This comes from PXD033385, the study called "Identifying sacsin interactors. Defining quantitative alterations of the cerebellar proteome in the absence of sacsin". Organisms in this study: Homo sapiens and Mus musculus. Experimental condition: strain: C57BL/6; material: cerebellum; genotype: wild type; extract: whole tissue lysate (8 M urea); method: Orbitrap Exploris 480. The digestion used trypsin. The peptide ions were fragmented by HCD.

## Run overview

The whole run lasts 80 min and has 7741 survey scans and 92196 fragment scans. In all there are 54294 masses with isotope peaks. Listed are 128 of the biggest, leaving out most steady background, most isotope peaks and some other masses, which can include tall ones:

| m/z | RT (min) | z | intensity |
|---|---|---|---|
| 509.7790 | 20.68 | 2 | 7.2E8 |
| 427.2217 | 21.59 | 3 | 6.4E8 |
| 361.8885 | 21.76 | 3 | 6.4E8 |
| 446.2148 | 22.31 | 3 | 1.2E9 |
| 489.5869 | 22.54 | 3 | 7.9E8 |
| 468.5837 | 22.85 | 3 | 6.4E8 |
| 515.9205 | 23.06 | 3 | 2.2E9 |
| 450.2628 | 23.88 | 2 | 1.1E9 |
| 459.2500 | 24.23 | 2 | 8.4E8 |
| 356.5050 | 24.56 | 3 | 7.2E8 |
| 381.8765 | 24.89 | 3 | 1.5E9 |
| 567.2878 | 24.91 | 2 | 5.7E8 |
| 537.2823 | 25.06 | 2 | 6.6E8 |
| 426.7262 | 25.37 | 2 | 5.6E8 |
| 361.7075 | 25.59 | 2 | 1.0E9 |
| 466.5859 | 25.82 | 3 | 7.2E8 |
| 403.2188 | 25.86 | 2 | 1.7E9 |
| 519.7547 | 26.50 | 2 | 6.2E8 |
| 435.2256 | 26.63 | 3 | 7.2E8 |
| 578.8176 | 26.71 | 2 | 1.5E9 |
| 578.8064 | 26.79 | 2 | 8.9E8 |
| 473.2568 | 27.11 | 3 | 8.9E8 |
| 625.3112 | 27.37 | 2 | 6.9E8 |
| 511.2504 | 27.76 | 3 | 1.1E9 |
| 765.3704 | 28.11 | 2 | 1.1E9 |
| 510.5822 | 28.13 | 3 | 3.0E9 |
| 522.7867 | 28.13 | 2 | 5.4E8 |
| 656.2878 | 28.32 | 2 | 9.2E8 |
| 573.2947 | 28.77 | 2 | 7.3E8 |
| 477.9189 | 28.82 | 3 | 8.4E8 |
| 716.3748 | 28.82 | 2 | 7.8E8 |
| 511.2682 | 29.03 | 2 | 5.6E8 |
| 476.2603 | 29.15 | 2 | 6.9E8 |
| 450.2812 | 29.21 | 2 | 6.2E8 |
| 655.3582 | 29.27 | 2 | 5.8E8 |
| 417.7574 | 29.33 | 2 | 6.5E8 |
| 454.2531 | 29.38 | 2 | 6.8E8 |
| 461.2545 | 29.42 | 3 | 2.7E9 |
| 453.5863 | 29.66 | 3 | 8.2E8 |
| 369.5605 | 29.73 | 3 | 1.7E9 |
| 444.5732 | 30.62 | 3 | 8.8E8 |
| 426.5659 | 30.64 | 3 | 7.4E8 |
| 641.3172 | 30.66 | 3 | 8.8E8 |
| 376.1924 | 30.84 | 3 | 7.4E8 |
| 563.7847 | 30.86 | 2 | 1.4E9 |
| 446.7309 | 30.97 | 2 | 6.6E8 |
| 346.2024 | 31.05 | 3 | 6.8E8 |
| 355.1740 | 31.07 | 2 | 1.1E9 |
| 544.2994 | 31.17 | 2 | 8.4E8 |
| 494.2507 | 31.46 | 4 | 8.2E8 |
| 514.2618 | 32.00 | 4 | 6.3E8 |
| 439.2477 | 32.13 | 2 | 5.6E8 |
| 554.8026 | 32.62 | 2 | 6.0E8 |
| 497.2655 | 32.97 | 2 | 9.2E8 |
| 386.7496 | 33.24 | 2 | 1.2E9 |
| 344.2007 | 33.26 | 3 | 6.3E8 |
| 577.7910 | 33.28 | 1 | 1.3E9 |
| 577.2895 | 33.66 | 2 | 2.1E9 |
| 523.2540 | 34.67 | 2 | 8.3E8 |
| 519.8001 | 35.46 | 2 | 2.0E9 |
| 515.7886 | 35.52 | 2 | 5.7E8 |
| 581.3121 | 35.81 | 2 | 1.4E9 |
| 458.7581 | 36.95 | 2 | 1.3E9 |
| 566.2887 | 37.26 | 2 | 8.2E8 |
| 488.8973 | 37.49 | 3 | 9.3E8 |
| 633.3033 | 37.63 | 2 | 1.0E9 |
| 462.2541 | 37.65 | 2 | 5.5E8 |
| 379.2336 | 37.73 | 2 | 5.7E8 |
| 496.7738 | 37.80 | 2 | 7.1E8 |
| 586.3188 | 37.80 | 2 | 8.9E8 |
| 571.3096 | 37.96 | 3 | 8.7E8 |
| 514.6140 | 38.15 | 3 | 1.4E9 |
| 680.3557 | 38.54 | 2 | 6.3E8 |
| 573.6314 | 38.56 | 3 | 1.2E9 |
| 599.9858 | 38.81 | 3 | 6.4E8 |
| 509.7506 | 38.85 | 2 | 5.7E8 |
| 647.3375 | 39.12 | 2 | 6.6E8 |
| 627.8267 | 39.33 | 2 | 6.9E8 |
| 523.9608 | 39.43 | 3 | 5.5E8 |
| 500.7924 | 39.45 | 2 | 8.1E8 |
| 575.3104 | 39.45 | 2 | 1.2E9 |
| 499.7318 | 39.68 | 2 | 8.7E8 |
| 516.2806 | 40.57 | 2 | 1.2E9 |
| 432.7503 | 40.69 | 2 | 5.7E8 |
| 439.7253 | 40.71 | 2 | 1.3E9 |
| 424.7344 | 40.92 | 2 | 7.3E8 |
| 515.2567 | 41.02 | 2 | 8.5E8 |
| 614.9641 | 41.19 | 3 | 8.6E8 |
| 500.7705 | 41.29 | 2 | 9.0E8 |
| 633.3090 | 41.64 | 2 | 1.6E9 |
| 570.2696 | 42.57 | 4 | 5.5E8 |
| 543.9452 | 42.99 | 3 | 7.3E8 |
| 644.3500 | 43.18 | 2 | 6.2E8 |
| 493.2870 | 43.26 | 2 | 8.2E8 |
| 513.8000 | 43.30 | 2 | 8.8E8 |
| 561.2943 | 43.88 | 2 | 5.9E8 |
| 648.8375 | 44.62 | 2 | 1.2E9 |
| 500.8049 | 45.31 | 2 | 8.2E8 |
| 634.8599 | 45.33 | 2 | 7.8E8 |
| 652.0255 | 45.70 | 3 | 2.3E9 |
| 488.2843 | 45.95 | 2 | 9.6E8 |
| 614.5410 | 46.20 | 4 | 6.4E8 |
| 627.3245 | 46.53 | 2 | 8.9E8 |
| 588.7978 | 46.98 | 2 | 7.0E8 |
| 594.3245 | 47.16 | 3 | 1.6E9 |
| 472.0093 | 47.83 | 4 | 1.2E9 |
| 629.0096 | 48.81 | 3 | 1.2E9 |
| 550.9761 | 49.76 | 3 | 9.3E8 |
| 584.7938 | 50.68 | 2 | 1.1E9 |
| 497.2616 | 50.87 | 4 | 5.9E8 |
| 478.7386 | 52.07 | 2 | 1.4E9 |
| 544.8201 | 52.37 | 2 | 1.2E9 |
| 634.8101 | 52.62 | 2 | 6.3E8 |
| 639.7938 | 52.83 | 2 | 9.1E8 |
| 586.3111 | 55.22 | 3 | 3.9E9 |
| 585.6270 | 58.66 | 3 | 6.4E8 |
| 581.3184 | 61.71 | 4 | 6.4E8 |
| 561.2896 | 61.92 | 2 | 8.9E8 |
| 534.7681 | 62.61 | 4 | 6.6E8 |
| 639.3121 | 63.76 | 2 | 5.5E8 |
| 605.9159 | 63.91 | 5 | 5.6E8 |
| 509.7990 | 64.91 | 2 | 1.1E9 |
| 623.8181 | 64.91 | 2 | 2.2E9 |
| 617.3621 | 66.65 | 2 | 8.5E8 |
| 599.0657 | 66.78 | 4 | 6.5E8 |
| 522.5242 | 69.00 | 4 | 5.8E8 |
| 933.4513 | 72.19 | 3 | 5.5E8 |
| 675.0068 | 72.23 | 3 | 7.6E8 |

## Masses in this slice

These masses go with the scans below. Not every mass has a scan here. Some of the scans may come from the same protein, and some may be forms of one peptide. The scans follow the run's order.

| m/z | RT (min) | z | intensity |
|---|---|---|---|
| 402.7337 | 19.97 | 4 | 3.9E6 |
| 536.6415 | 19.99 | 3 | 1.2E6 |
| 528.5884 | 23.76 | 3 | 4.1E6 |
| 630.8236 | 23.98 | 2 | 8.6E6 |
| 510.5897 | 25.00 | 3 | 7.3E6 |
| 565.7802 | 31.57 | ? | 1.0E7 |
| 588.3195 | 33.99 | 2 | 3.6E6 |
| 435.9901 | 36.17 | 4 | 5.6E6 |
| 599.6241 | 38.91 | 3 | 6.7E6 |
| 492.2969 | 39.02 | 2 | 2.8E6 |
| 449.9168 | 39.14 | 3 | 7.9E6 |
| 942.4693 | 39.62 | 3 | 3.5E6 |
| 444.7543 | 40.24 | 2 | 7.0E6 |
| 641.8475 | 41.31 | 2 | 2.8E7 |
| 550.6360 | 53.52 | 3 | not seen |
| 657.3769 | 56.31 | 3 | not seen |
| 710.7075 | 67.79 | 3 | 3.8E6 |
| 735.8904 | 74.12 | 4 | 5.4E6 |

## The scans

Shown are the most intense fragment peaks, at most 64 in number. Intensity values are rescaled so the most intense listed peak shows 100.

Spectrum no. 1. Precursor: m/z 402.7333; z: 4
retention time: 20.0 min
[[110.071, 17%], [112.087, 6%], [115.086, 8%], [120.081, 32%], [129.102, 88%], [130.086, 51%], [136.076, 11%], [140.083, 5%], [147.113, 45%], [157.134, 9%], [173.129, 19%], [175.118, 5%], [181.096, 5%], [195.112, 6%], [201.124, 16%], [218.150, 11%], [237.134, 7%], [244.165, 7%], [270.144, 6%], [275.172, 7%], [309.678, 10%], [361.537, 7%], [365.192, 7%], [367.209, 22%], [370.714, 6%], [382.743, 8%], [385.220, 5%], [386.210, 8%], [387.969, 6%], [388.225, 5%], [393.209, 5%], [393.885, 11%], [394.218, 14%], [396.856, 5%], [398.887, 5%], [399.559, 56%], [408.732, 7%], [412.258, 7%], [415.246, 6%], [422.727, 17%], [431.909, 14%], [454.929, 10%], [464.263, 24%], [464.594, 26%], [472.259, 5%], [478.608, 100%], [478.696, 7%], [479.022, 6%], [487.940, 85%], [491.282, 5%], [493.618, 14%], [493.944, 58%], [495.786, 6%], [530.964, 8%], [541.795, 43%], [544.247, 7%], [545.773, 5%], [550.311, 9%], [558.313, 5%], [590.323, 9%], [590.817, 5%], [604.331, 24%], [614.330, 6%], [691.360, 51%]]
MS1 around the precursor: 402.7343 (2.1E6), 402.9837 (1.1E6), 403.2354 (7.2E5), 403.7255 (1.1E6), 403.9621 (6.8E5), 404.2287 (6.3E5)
Likeliest peptide: (-17.03)-QPRPRPEVRPPPAK
Confidence in the match: secure, 99%
From: Myelin-associated oligodendrocyte basic protein (Mobp, Q9D2P8)
Fragment annotation:
y1: 147.11
y2: 218.15
y4: 412.26
y7++: 382.74
y9++: 495.79
y11+++: 415.25
b3: 365.19
b5++: 309.68
b7++: 422.73
b8++: 472.26
b9++: 550.31
b9+++: 367.21
b10+++: 399.56
b11+++: 431.91
b12+++: 464.26
b13+++: 487.94
y1-H2O: 129.10
y1-NH3: 130.09
y2-NH3: 201.12
b9-NH3++: 541.80
b10-NH3++: 590.32
a2: 181.10
internal-PP: 195.11
internal-EVR: 385.22
immonium R-NH3: 112.09
b12+++ isotope: 464.59

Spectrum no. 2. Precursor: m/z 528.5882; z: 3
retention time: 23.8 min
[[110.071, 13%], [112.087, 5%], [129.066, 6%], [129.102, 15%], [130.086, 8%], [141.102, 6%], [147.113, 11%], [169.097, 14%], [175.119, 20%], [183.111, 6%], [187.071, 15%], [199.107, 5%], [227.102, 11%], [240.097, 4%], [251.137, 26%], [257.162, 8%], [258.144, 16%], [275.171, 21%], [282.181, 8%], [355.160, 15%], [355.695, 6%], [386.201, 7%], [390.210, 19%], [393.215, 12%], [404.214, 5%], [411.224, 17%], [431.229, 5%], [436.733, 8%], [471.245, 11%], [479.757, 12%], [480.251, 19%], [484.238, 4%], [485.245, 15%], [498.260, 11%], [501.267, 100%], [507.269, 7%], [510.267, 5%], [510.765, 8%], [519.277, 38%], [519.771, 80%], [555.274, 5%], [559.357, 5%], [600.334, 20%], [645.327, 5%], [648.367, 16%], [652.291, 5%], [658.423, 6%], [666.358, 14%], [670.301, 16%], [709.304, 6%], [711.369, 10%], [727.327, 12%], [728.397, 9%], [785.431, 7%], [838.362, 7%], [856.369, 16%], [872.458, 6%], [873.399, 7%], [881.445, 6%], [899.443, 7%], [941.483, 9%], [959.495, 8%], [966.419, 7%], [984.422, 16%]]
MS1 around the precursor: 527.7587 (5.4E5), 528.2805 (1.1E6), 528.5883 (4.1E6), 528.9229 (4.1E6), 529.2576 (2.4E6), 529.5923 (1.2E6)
Likeliest peptide: PALESGDGEQVPEQK
Confidence in the match: secure, 99%
From: Ubiquitin carboxyl-terminal hydrolase 5 (Usp5, P56399)
Fragment annotation:
y1: 147.11
y2: 275.17
y3: 404.21
y4: 501.27
y4++: 251.14
y5: 600.33
y6: 728.40
b2: 169.10
b3: 282.18
b4: 411.22
b5: 498.26
b6: 555.27
b7: 670.30
b8: 727.33
b9: 856.37
b10: 984.42
y1-H2O: 129.10
y1-NH3: 130.09
y2-H2O: 257.16
y2-NH3: 258.14
y3-H2O: 386.20
y4-NH3: 484.24
y6-NH3: 711.37
y6-H2O++: 355.70
b4-H2O: 393.22
b7-H2O: 652.29
b9-H2O: 838.36
b10-H2O: 966.42
a2: 141.10
internal-GE: 187.07
internal-PE-CO: 199.11
internal-PE: 227.10
internal-PEQ: 355.16

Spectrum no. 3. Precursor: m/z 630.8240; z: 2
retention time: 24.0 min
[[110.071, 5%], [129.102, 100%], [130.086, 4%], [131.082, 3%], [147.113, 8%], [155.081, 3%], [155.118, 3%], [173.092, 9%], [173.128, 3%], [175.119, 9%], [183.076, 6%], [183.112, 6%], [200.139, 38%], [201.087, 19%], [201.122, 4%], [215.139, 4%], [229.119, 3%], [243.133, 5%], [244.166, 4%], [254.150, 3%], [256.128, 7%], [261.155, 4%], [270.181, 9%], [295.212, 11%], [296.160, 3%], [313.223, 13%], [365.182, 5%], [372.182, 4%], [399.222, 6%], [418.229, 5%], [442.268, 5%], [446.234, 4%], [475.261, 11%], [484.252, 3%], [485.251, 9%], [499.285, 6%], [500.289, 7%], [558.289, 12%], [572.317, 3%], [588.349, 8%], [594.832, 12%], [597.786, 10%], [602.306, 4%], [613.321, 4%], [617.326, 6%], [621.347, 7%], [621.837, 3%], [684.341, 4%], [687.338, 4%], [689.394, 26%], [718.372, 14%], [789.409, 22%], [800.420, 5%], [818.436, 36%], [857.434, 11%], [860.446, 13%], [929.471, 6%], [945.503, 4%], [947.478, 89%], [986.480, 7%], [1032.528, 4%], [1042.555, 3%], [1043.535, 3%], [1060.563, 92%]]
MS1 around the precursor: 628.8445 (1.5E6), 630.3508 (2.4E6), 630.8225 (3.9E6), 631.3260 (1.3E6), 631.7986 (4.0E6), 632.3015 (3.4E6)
Likeliest peptide: EALSAATAQAAEK
Confidence in the match: secure, 99%
From: Intermembrane lipid transfer protein VPS13C (Vps13c, Q8BX70)
Fragment annotation:
y1: 147.11
y4: 418.23
y6: 617.33
y7: 718.37
y8: 789.41
y9: 860.45
y10: 947.48
y11: 1060.56
b2: 201.09
y1-H2O: 129.10
y1-NH3: 130.09
y10-H2O: 929.47
y11-H2O: 1042.56
y11-NH3: 1043.54
b2-H2O: 183.08
b3-H2O: 296.16
a2: 173.09

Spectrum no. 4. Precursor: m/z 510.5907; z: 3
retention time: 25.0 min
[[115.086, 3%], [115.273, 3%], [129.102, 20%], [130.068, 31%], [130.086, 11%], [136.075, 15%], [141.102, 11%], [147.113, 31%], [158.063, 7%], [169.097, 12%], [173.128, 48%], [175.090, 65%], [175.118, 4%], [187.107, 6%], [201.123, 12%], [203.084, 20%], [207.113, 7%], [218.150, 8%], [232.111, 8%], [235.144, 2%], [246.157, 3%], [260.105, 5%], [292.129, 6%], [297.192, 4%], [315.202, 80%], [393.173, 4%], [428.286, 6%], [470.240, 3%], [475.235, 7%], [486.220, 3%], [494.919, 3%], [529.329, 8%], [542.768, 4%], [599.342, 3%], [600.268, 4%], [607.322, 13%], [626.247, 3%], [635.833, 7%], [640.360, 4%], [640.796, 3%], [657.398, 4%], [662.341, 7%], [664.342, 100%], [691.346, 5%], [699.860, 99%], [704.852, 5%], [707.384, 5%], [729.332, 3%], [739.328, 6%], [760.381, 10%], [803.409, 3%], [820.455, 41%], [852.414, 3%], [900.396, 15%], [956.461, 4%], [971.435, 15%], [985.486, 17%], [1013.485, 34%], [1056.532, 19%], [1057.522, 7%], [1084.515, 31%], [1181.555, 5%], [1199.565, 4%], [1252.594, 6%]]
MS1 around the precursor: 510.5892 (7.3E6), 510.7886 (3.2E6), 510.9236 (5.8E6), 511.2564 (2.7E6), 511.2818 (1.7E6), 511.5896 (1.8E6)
Likeliest peptide: MAGGPTRMEGNLPAK
Confidence in the match: secure, 99%
From: G protein-activated inward rectifier potassium channel 1 (Kcnj3, P63250)
Fragment annotation:
y1: 147.11
y2: 218.15
y3: 315.20
y4: 428.29
y11++: 607.32
y12++: 635.83
y13++: 664.34
y14++: 699.86
b2: 203.08
b3: 260.11
y1-H2O: 129.10
y1-NH3: 130.09
y2-NH3: 201.12
y3-H2O: 297.19
y14-NH3++: 691.35
b8-NH3++: 393.17
a2: 175.09
a3: 232.11
internal-PA-CO: 141.10
internal-PA: 169.10

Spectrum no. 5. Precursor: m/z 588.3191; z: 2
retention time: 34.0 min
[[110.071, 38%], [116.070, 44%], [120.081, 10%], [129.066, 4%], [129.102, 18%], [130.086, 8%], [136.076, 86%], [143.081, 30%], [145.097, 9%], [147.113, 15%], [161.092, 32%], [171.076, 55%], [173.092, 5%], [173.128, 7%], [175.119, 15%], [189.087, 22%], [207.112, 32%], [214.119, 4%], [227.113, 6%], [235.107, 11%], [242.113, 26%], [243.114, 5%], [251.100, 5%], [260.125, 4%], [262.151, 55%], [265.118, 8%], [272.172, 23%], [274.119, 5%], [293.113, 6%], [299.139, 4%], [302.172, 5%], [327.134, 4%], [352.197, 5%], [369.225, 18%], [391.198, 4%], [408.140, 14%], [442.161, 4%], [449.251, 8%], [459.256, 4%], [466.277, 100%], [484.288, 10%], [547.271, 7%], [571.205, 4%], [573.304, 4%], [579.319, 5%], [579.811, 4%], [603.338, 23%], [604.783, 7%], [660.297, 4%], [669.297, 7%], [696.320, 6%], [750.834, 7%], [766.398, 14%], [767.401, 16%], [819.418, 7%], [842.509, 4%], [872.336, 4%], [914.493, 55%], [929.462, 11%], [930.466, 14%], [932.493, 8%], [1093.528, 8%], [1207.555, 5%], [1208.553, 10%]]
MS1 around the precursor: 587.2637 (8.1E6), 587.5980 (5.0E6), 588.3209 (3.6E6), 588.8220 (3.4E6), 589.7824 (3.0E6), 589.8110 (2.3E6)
Likeliest peptide: SRISEIIDSR
Confidence in the match: probable, 95%
From: Phosphatidylinositol 3-kinase regulatory subunit alpha (Pik3r1, P26450)
Fragment annotation:
y1: 175.12
y2: 262.15
y5: 603.34
y5++: 302.17
y7: 819.42
y8: 932.49
b5: 573.30
b8: 914.49
b2-NH3: 227.11
p-H2O++: 579.32
p-NH3++: 579.81
Probable co-eluting peptide: STAYEDYYYHPPPR, 3+, precursor 586.93. Ions: b2 189.09, b3 260.13, y2 272.17, y3 369.23, y4 466.28, y6 766.40, y7 929.46, y9 1207.56

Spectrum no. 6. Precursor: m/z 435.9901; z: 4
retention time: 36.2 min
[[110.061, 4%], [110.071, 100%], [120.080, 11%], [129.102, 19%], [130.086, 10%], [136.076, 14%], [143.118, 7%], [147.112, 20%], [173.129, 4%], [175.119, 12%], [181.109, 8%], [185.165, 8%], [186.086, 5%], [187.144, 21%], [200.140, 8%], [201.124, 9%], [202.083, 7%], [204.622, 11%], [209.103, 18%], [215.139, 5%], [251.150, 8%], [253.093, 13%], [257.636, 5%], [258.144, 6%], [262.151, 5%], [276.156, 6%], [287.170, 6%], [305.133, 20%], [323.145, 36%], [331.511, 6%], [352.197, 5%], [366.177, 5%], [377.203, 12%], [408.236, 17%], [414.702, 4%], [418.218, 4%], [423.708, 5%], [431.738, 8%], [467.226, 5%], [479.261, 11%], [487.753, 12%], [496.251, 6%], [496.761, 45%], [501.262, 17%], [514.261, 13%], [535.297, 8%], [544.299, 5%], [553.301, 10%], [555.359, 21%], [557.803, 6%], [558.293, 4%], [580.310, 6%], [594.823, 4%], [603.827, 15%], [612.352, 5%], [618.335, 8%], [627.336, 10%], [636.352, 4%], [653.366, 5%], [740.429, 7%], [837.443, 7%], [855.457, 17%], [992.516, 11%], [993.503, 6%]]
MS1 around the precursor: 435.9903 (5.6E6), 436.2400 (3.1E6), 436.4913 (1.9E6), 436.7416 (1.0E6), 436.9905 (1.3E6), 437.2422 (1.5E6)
Likeliest peptide: HANIVTLHDIIHTEK
Confidence in the match: secure, 99%
From: Cyclin-dependent kinase 16 (Cdk16, Q04735)
Fragment annotation:
y1: 147.11
y2: 276.16
y3: 377.20
y4: 514.26
y4++: 257.64
y6: 740.43
y7: 855.46
y8: 992.52
y8++: 496.76
y8+++: 331.51
y9++: 553.30
y10++: 603.83
y11++: 653.37
b2: 209.10
b3: 323.15
b5: 535.30
b6: 636.35
b9++: 501.26
b10++: 557.80
y1-H2O: 129.10
y1-NH3: 130.09
y2-H2O: 258.14
y4-H2O: 496.25
y7-H2O: 837.44
y8-H2O++: 487.75
y9-H2O++: 544.30
y10-H2O++: 594.82
b3-H2O: 305.13
b4-H2O: 418.22
b6-H2O: 618.34
a2: 181.11
p-NH3++++: 431.74
internal-VT-CO: 173.13
internal-AN: 186.09
internal-TL-CO: 187.14
internal-VT: 201.12
internal-TL: 215.14
internal-LH: 251.15
internal-HD: 253.09
internal-TLH: 352.20
internal-LHD: 366.18
internal-TLHD: 467.23
internal-LHDI: 479.26
immonium H: 110.07

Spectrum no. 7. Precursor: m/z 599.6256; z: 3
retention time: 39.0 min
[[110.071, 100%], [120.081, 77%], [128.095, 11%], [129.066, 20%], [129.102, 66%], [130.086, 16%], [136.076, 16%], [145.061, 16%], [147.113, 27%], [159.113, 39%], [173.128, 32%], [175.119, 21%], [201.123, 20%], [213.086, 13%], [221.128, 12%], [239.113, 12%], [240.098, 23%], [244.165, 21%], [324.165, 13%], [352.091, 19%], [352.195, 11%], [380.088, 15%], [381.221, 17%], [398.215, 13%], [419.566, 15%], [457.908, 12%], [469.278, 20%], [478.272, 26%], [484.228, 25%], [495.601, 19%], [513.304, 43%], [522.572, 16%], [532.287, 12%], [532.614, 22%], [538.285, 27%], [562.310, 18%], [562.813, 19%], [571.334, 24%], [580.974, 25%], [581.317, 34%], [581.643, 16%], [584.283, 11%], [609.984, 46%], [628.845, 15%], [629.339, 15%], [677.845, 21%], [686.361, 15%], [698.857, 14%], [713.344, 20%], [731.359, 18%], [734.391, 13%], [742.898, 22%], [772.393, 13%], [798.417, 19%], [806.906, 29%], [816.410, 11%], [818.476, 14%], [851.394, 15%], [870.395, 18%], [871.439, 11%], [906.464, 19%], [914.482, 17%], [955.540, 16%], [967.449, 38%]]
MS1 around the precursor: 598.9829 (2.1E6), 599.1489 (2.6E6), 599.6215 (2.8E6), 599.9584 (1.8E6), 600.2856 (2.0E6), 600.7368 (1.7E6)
Likeliest peptide: TIHMTFVPDEEVGGHK
Confidence in the match: probable, 90%
From: Aminoacylase-1 (Acy1, Q99JW2)
Fragment annotation:
y1: 147.11
y4: 398.22
y8: 870.40
y9: 967.45
y9++: 484.23
b3: 352.20
b5: 584.28
b6: 731.36
y1-H2O: 129.10
y1-NH3: 130.09
y3-NH3: 324.17
b6-H2O: 713.34
immonium H: 110.07
immonium F: 120.08

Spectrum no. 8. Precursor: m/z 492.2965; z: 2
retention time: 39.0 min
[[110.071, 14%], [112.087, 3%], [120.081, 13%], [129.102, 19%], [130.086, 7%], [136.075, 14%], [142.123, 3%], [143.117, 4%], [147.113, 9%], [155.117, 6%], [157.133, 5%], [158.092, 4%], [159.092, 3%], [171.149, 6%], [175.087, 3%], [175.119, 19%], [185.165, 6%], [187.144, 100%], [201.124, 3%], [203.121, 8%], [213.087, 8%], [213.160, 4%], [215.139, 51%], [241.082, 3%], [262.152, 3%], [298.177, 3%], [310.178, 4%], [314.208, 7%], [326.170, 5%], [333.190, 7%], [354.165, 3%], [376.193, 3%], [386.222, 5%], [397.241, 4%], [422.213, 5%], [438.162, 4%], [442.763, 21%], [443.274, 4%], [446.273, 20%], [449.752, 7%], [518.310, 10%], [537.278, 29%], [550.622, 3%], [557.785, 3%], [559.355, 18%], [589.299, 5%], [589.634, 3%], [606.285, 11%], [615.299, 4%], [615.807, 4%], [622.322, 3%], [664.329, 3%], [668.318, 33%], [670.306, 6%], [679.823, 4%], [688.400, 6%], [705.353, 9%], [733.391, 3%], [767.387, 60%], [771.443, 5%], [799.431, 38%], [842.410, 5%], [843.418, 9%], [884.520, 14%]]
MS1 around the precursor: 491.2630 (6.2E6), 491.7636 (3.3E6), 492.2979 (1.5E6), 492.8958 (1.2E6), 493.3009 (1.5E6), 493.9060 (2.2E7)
Likeliest peptide: VLT(-18.01)EIIASR
Confidence in the match: favoured, 80%
Close rivals: VLTE(-18.01)IIASR (outside chance, 10%)
Too few site-determining ions to place the modification firmly.
From: Annexin A5 (Anxa5, P48036)
Fragment annotation (best match):
y1: 175.12
y2: 262.15
y3: 333.19
y4: 446.27
y5: 559.36
y6: 688.40
y7: 771.44
y7++: 386.22
y8: 884.52
y8++: 442.76
b2: 213.16
y1-NH3: 158.09
a2: 185.17
immonium R-NH3: 112.09

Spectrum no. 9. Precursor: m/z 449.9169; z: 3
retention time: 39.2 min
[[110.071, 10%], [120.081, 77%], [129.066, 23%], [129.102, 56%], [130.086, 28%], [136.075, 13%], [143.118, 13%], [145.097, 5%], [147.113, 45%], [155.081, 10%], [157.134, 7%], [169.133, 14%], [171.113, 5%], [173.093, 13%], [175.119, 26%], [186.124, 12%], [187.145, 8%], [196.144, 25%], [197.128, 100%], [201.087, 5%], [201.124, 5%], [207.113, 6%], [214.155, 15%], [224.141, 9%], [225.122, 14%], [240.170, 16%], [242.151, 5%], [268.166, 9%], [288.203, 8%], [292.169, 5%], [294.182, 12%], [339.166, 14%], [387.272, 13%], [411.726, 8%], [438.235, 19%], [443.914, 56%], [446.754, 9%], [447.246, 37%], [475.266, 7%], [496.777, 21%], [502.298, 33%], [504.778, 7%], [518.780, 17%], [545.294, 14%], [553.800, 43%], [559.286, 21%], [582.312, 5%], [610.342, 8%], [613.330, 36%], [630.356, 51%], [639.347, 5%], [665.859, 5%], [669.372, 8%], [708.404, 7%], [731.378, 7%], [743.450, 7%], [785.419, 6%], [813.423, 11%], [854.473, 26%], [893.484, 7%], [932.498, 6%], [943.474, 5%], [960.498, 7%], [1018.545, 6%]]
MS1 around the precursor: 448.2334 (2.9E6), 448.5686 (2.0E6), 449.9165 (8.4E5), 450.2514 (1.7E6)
Likeliest peptide: QINVARLDGSFK
Confidence in the match: secure, 99%
From: Prolow-density lipoprotein receptor-related protein 1 (Lrp1, Q91ZX7)
Fragment annotation:
y1: 147.11
y2: 294.18
y4: 438.24
y7++: 411.73
y8: 893.48
y8++: 447.25
y9++: 496.78
y10++: 553.80
y11++: 610.34
b2: 242.15
y1-H2O: 129.10
y1-NH3: 130.09
y10-NH3++: 545.29
b2-H2O: 224.14
b2-NH3: 225.12
b3-NH3: 339.17
b8-H2O++: 446.75
b9-H2O++: 475.27
b10-H2O++: 518.78
a2: 214.16
p-H2O+++: 443.91
internal-VA-CO: 143.12
internal-VA: 171.11
immonium F: 120.08

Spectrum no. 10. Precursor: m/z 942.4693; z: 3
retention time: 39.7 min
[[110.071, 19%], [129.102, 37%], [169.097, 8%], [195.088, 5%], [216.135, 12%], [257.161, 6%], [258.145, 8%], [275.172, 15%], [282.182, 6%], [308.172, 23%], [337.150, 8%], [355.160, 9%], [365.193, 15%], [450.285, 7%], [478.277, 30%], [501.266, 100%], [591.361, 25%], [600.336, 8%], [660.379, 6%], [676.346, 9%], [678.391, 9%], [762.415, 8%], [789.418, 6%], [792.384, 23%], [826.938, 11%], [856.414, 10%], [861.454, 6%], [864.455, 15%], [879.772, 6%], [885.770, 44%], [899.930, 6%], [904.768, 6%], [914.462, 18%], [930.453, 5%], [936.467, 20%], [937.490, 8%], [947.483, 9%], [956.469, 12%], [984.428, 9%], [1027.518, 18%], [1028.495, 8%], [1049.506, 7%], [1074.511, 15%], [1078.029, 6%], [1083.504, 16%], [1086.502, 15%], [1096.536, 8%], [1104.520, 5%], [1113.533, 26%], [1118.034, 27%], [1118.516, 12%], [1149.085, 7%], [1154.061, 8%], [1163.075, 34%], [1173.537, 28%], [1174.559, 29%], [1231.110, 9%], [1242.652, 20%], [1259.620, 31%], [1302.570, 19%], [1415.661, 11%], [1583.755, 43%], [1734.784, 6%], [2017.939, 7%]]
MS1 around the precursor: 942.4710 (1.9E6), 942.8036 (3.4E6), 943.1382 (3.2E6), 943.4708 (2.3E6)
Against scan 2, the neutral mass is about 1241.64 Da heavier. The peaks in common include scan 2's y2, y4 and y5.
Likeliest peptide: LGHGLLSGEYSKPALESGDGEQVPEQK
Confidence in the match: secure, 99%
From: Ubiquitin carboxyl-terminal hydrolase 5 (Usp5, P56399)
Fragment annotation:
y2: 275.17
y4: 501.27
y5: 600.34
y8: 914.46
y10: 1086.50
y11: 1173.54
y12: 1302.57
y13: 1415.66
y15: 1583.76
y15++: 792.38
y16++: 856.41
y17++: 899.93
y20++: 1074.51
y21++: 1118.03
y22++: 1174.56
y23++: 1231.11
y24++: 1259.62
y25+++: 885.77
b3: 308.17
b4: 365.19
b5: 478.28
b6: 591.36
b7: 678.39
b9: 864.46
b10: 1027.52
b12: 1242.65
b15++: 762.42
b16++: 826.94
b19++: 956.47
b21++: 1049.51
b22++: 1113.53
b23++: 1163.08
y1-H2O: 129.10
y2-H2O: 257.16
y2-NH3: 258.15
b7-H2O: 660.38
b11-H2O: 1096.54
b17-H2O++: 861.45
b19-H2O++: 947.48
b22-H2O++: 1104.52
b23-H2O++: 1154.06
a5: 450.29
p-H2O+++: 936.47
internal-PA: 169.10
internal-GH: 195.09
internal-SK: 216.14
internal-PAL: 282.18
internal-PEQ-H2O: 337.15
internal-PEQ: 355.16
immonium H: 110.07

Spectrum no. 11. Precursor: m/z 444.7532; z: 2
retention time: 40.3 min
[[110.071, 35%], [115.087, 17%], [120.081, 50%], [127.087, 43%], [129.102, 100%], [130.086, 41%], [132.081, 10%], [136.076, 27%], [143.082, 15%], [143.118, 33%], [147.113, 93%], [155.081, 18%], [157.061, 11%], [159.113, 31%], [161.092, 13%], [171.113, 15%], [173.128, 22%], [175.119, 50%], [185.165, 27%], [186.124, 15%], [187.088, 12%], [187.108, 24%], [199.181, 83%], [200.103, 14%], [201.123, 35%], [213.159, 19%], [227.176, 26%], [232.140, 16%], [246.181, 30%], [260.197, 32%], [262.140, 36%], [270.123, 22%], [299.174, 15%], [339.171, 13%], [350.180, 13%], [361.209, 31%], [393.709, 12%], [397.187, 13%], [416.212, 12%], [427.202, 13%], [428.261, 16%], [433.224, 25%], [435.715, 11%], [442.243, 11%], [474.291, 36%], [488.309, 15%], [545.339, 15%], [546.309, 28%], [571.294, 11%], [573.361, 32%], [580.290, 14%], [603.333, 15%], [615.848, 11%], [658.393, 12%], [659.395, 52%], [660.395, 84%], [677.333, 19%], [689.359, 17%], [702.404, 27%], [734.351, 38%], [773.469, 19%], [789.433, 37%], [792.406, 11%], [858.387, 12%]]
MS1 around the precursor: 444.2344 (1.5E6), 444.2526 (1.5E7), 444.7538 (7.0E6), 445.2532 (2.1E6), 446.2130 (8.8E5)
Likeliest peptide: VSVDIDLK
Confidence in the match: secure, 99%
From: Intermembrane lipid transfer protein VPS13C (Vps13c, Q8BX70)
Fragment annotation:
y1: 147.11
y2: 260.20
y4: 488.31
y5: 603.33
y6: 702.40
y7: 789.43
b2: 187.11
y1-H2O: 129.10
y1-NH3: 130.09
a2: 159.11

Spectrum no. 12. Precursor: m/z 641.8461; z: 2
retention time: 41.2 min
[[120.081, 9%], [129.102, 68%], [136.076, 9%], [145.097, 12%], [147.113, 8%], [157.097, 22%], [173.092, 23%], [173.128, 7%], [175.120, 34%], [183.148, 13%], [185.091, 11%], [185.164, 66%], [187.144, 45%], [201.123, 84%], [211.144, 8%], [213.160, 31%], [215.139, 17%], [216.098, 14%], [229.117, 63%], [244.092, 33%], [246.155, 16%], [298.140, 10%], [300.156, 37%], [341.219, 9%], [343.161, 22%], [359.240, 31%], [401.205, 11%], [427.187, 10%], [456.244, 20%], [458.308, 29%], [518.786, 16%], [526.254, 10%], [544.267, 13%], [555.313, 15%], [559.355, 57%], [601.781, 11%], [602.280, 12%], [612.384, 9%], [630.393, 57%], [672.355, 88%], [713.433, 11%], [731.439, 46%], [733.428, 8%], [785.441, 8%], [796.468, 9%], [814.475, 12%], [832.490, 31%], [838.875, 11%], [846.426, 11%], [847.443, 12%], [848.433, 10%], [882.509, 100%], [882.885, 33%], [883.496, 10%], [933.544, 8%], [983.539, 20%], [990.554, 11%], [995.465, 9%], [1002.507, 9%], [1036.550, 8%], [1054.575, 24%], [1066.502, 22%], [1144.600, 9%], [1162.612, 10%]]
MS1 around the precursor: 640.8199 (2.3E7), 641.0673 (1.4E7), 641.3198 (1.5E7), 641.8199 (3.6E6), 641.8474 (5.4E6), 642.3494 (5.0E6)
Likeliest peptide: DIATPIPAEEVK
Confidence in the match: secure, 99%
From: Calcium-dependent secretion activator 2 (Cadps2, Q8BYR5)
Fragment annotation:
y1: 147.11
y6: 672.36
y7: 785.44
y9: 983.54
y10: 1054.58
b2: 229.12
b3: 300.16
b4: 401.21
y1-H2O: 129.10
y10-H2O++: 518.79
a2: 201.12
internal-PAE: 298.14
internal-PAEEV: 526.25

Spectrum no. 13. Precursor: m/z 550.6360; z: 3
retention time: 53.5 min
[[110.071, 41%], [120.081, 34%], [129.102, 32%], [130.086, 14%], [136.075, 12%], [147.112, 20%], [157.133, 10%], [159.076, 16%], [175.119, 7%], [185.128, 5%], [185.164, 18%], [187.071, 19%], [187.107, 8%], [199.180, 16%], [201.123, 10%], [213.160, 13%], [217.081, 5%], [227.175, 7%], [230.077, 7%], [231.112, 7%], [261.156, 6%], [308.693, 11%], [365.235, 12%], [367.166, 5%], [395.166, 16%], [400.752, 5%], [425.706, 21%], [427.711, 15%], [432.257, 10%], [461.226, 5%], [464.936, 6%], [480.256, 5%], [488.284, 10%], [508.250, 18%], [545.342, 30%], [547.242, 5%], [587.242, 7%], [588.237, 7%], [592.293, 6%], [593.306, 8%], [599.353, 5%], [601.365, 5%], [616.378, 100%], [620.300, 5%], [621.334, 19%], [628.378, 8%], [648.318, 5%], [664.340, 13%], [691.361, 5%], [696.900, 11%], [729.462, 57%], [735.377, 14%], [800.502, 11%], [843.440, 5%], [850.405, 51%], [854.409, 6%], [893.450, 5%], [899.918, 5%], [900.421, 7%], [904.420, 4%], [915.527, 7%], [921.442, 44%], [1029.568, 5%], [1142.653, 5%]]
Likeliest peptide: DAAHLLNDALAIREK
Confidence in the match: secure, 99%
From: Kinesin light chain 2 (Klc2, O88448)
Fragment annotation:
y1: 147.11
y3: 432.26
y4: 545.34
y5: 616.38
y5++: 308.69
y6: 729.46
y6++: 365.24
y7: 800.50
y7++: 400.75
y8: 915.53
y9: 1029.57
y10: 1142.65
y11++: 628.38
y12++: 696.90
y12+++: 464.94
b2: 187.07
b4: 395.17
b5: 508.25
b6: 621.33
b7: 735.38
b8: 850.41
b8++: 425.71
b9: 921.44
b9++: 461.23
y1-H2O: 129.10
y1-NH3: 130.09
y5-NH3: 599.35
b9-NH3: 904.42
a2: 159.08
a5: 480.26
a9: 893.45
internal-AL-CO: 157.13
internal-AL: 185.13
internal-LL-CO: 199.18
internal-LL: 227.18
internal-ND: 230.08
immonium H: 110.07

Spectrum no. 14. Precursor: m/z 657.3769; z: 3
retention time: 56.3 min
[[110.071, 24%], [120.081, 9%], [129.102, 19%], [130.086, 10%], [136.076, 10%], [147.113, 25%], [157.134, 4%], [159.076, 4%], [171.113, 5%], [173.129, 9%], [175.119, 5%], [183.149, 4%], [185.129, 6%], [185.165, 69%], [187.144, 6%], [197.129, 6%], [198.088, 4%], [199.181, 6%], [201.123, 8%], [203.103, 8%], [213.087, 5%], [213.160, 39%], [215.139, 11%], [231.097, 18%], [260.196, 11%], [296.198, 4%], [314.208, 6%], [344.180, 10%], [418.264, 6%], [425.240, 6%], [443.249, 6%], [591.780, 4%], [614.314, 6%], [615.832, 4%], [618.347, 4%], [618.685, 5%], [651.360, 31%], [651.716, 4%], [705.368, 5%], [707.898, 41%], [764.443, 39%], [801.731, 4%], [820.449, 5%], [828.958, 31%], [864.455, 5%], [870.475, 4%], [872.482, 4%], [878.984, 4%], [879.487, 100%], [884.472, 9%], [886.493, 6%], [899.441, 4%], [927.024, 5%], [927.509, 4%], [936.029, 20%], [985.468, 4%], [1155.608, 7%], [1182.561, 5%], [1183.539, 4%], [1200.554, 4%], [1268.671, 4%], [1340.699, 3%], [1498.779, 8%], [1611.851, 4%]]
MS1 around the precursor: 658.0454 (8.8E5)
Likeliest peptide: VLTEIIASRTPEELSAIK
Confidence in the match: secure, 99%
From: Annexin A5 (Anxa5, P48036)
Fragment annotation:
y1: 147.11
y2: 260.20
y4: 418.26
y8: 886.49
y11++: 615.83
y12++: 651.36
y13++: 707.90
y14++: 764.44
y15++: 828.96
y16++: 879.49
y17++: 936.03
b2: 213.16
b3: 314.21
b4: 443.25
b15++: 820.45
y1-H2O: 129.10
y1-NH3: 130.09
y4-NH3++: 201.12
y16-H2O++: 870.48
y17-H2O++: 927.02
y17-NH3++: 927.51
b3-H2O: 296.20
b4-H2O: 425.24
a2: 185.17
internal-IA-CO: 157.13
internal-AS: 159.08
internal-IA: 185.13
internal-LT-CO: 187.14
internal-LT-H2O: 197.13
internal-TE-CO: 203.10
internal-TE-H2O: 213.09
internal-LT: 215.14
internal-TE: 231.10
internal-LTE: 344.18

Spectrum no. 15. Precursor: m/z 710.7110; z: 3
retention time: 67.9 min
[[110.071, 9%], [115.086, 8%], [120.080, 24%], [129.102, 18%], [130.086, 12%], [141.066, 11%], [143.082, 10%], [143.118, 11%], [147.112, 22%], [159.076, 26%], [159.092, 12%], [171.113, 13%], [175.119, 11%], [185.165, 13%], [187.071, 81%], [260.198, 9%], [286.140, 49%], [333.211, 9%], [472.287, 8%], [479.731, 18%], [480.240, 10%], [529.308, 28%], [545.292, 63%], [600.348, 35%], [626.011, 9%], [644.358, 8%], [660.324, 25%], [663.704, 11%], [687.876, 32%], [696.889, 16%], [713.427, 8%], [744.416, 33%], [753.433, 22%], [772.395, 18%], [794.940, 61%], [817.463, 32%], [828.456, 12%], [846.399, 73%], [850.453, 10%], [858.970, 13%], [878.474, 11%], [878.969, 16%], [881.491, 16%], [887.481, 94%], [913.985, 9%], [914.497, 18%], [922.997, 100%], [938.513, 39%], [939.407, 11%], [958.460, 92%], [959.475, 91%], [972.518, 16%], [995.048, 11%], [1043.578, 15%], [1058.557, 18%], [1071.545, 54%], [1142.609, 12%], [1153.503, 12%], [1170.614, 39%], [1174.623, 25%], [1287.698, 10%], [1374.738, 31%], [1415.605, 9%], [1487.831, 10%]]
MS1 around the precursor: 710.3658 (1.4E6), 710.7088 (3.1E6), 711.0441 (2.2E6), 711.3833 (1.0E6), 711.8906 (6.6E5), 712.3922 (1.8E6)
Likeliest peptide: GEVAGQTLSLMEQLRGEALK
Confidence in the match: secure, 99%
From: Glutamine--tRNA ligase (Qars1, Q8BML9)
Fragment annotation:
y1: 147.11
y2: 260.20
y9: 1043.58
y10: 1174.62
y11: 1287.70
y11++: 644.36
y12: 1374.74
y12++: 687.88
y13: 1487.83
y13++: 744.42
y14++: 794.94
y15++: 858.97
y16++: 887.48
y17++: 923.00
b2: 187.07
b3: 286.14
y1-H2O: 129.10
y1-NH3: 130.09
y15-NH3++: 850.45
y16-H2O++: 878.47
y16-NH3++: 878.97
y17-H2O++: 913.99
a2: 159.08
internal-VA-CO: 143.12
internal-VA: 171.11
Probable co-eluting peptide: GRISVGSDADLVIWDPDSVK, 3+, precursor 710.37. Ions: y3 333.21, y5 545.29, y6 660.32, b8 772.40, y7 846.40, b10 958.46, y9 1058.56, b11 1071.55, b12 1170.61

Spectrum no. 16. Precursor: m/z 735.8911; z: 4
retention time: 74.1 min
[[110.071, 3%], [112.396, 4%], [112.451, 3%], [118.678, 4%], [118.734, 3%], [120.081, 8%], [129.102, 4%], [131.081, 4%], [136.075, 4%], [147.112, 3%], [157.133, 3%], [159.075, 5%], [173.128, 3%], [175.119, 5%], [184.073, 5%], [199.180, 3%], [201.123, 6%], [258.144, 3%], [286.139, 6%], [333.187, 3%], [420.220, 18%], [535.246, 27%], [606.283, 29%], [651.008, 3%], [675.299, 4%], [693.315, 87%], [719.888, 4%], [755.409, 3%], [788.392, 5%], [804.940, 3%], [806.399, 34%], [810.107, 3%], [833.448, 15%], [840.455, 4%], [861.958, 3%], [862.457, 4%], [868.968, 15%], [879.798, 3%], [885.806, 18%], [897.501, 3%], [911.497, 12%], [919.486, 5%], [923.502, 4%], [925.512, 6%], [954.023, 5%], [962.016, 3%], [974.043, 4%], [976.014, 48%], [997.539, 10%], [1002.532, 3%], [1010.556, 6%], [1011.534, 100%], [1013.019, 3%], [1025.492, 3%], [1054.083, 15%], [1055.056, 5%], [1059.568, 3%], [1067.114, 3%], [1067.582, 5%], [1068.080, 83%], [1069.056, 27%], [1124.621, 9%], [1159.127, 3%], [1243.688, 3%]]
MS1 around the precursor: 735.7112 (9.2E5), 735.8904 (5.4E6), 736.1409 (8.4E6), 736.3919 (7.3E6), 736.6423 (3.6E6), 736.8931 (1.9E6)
Likeliest peptide: DGLGGLPDIVRDRVTSAVEALLSADSASR
Confidence in the match: secure, 99%
From: Ubiquitin carboxyl-terminal hydrolase 5 (Usp5, P56399)
Fragment annotation:
y1: 175.12
y3: 333.19
y4: 420.22
y5: 535.25
y6: 606.28
y7: 693.32
y8: 806.40
y9: 919.49
y19++: 1002.53
y26+++: 885.81
y27+++: 923.50
b3: 286.14
b17++: 861.96
b18++: 911.50
b19++: 976.01
b19+++: 651.01
b20++: 1011.53
b21++: 1068.08
b22++: 1124.62
y7-H2O: 675.30
y8-H2O: 788.39
b21-NH3++: 1059.57
b23-H2O++: 1159.13
a3: 258.14
internal-SA-CO: 131.08
internal-SA: 159.08
internal-VT-CO: 173.13
internal-VT: 201.12
b17++ isotope: 862.46

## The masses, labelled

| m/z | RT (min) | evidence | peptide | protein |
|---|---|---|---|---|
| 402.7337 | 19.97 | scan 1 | (-17.03)-QPRPRPEVRPPPAK | Mobp |
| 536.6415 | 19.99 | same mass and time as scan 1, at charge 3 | (-17.03)-QPRPRPEVRPPPAK | Mobp |
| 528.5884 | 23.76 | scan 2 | PALESGDGEQVPEQK | Usp5 |
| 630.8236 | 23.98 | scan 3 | EALSAATAQAAEK | Vps13c |
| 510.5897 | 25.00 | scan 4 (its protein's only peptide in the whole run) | MAGGPTRMEGNLPAK | Kcnj3 (rests on one peptide) |
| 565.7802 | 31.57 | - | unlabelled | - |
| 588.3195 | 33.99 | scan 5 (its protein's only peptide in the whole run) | SRISEIIDSR | Pik3r1 (rests on one peptide) |
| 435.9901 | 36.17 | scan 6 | HANIVTLHDIIHTEK | Cdk16 |
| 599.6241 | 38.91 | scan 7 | TIHMTFVPDEEVGGHK | Acy1 |
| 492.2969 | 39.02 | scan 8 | VLT(-18.01)EIIASR (site uncertain) | Anxa5 |
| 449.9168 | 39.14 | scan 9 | QINVARLDGSFK | Lrp1 |
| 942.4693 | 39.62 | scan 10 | LGHGLLSGEYSKPALESGDGEQVPEQK | Usp5 |
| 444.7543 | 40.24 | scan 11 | VSVDIDLK | Vps13c |
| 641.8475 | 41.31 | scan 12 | DIATPIPAEEVK | Cadps2 |
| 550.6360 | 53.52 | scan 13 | DAAHLLNDALAIREK | Klc2 |
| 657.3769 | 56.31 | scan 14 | VLTEIIASRTPEELSAIK | Anxa5 |
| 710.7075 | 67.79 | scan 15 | GEVAGQTLSLMEQLRGEALK | Qars1 |
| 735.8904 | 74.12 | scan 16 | DGLGGLPDIVRDRVTSAVEALLSADSASR | Usp5 |

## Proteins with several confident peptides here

- Scans 2, 10 and 16: 3 peptides of Ubiquitin carboxyl-terminal hydrolase 5 (Usp5, P56399). These scans cover residues 134-162 and 380-406 of its 858 residues.
- Scans 3 and 11: 2 peptides of Intermembrane lipid transfer protein VPS13C (Vps13c, Q8BX70). These scans cover residues 1210-1222 and 1237-1244 of its 3748 residues.
- Scans 8 and 14: 2 peptides of Annexin A5 (Anxa5, P48036). These scans cover residues 107-124 of its 319 residues.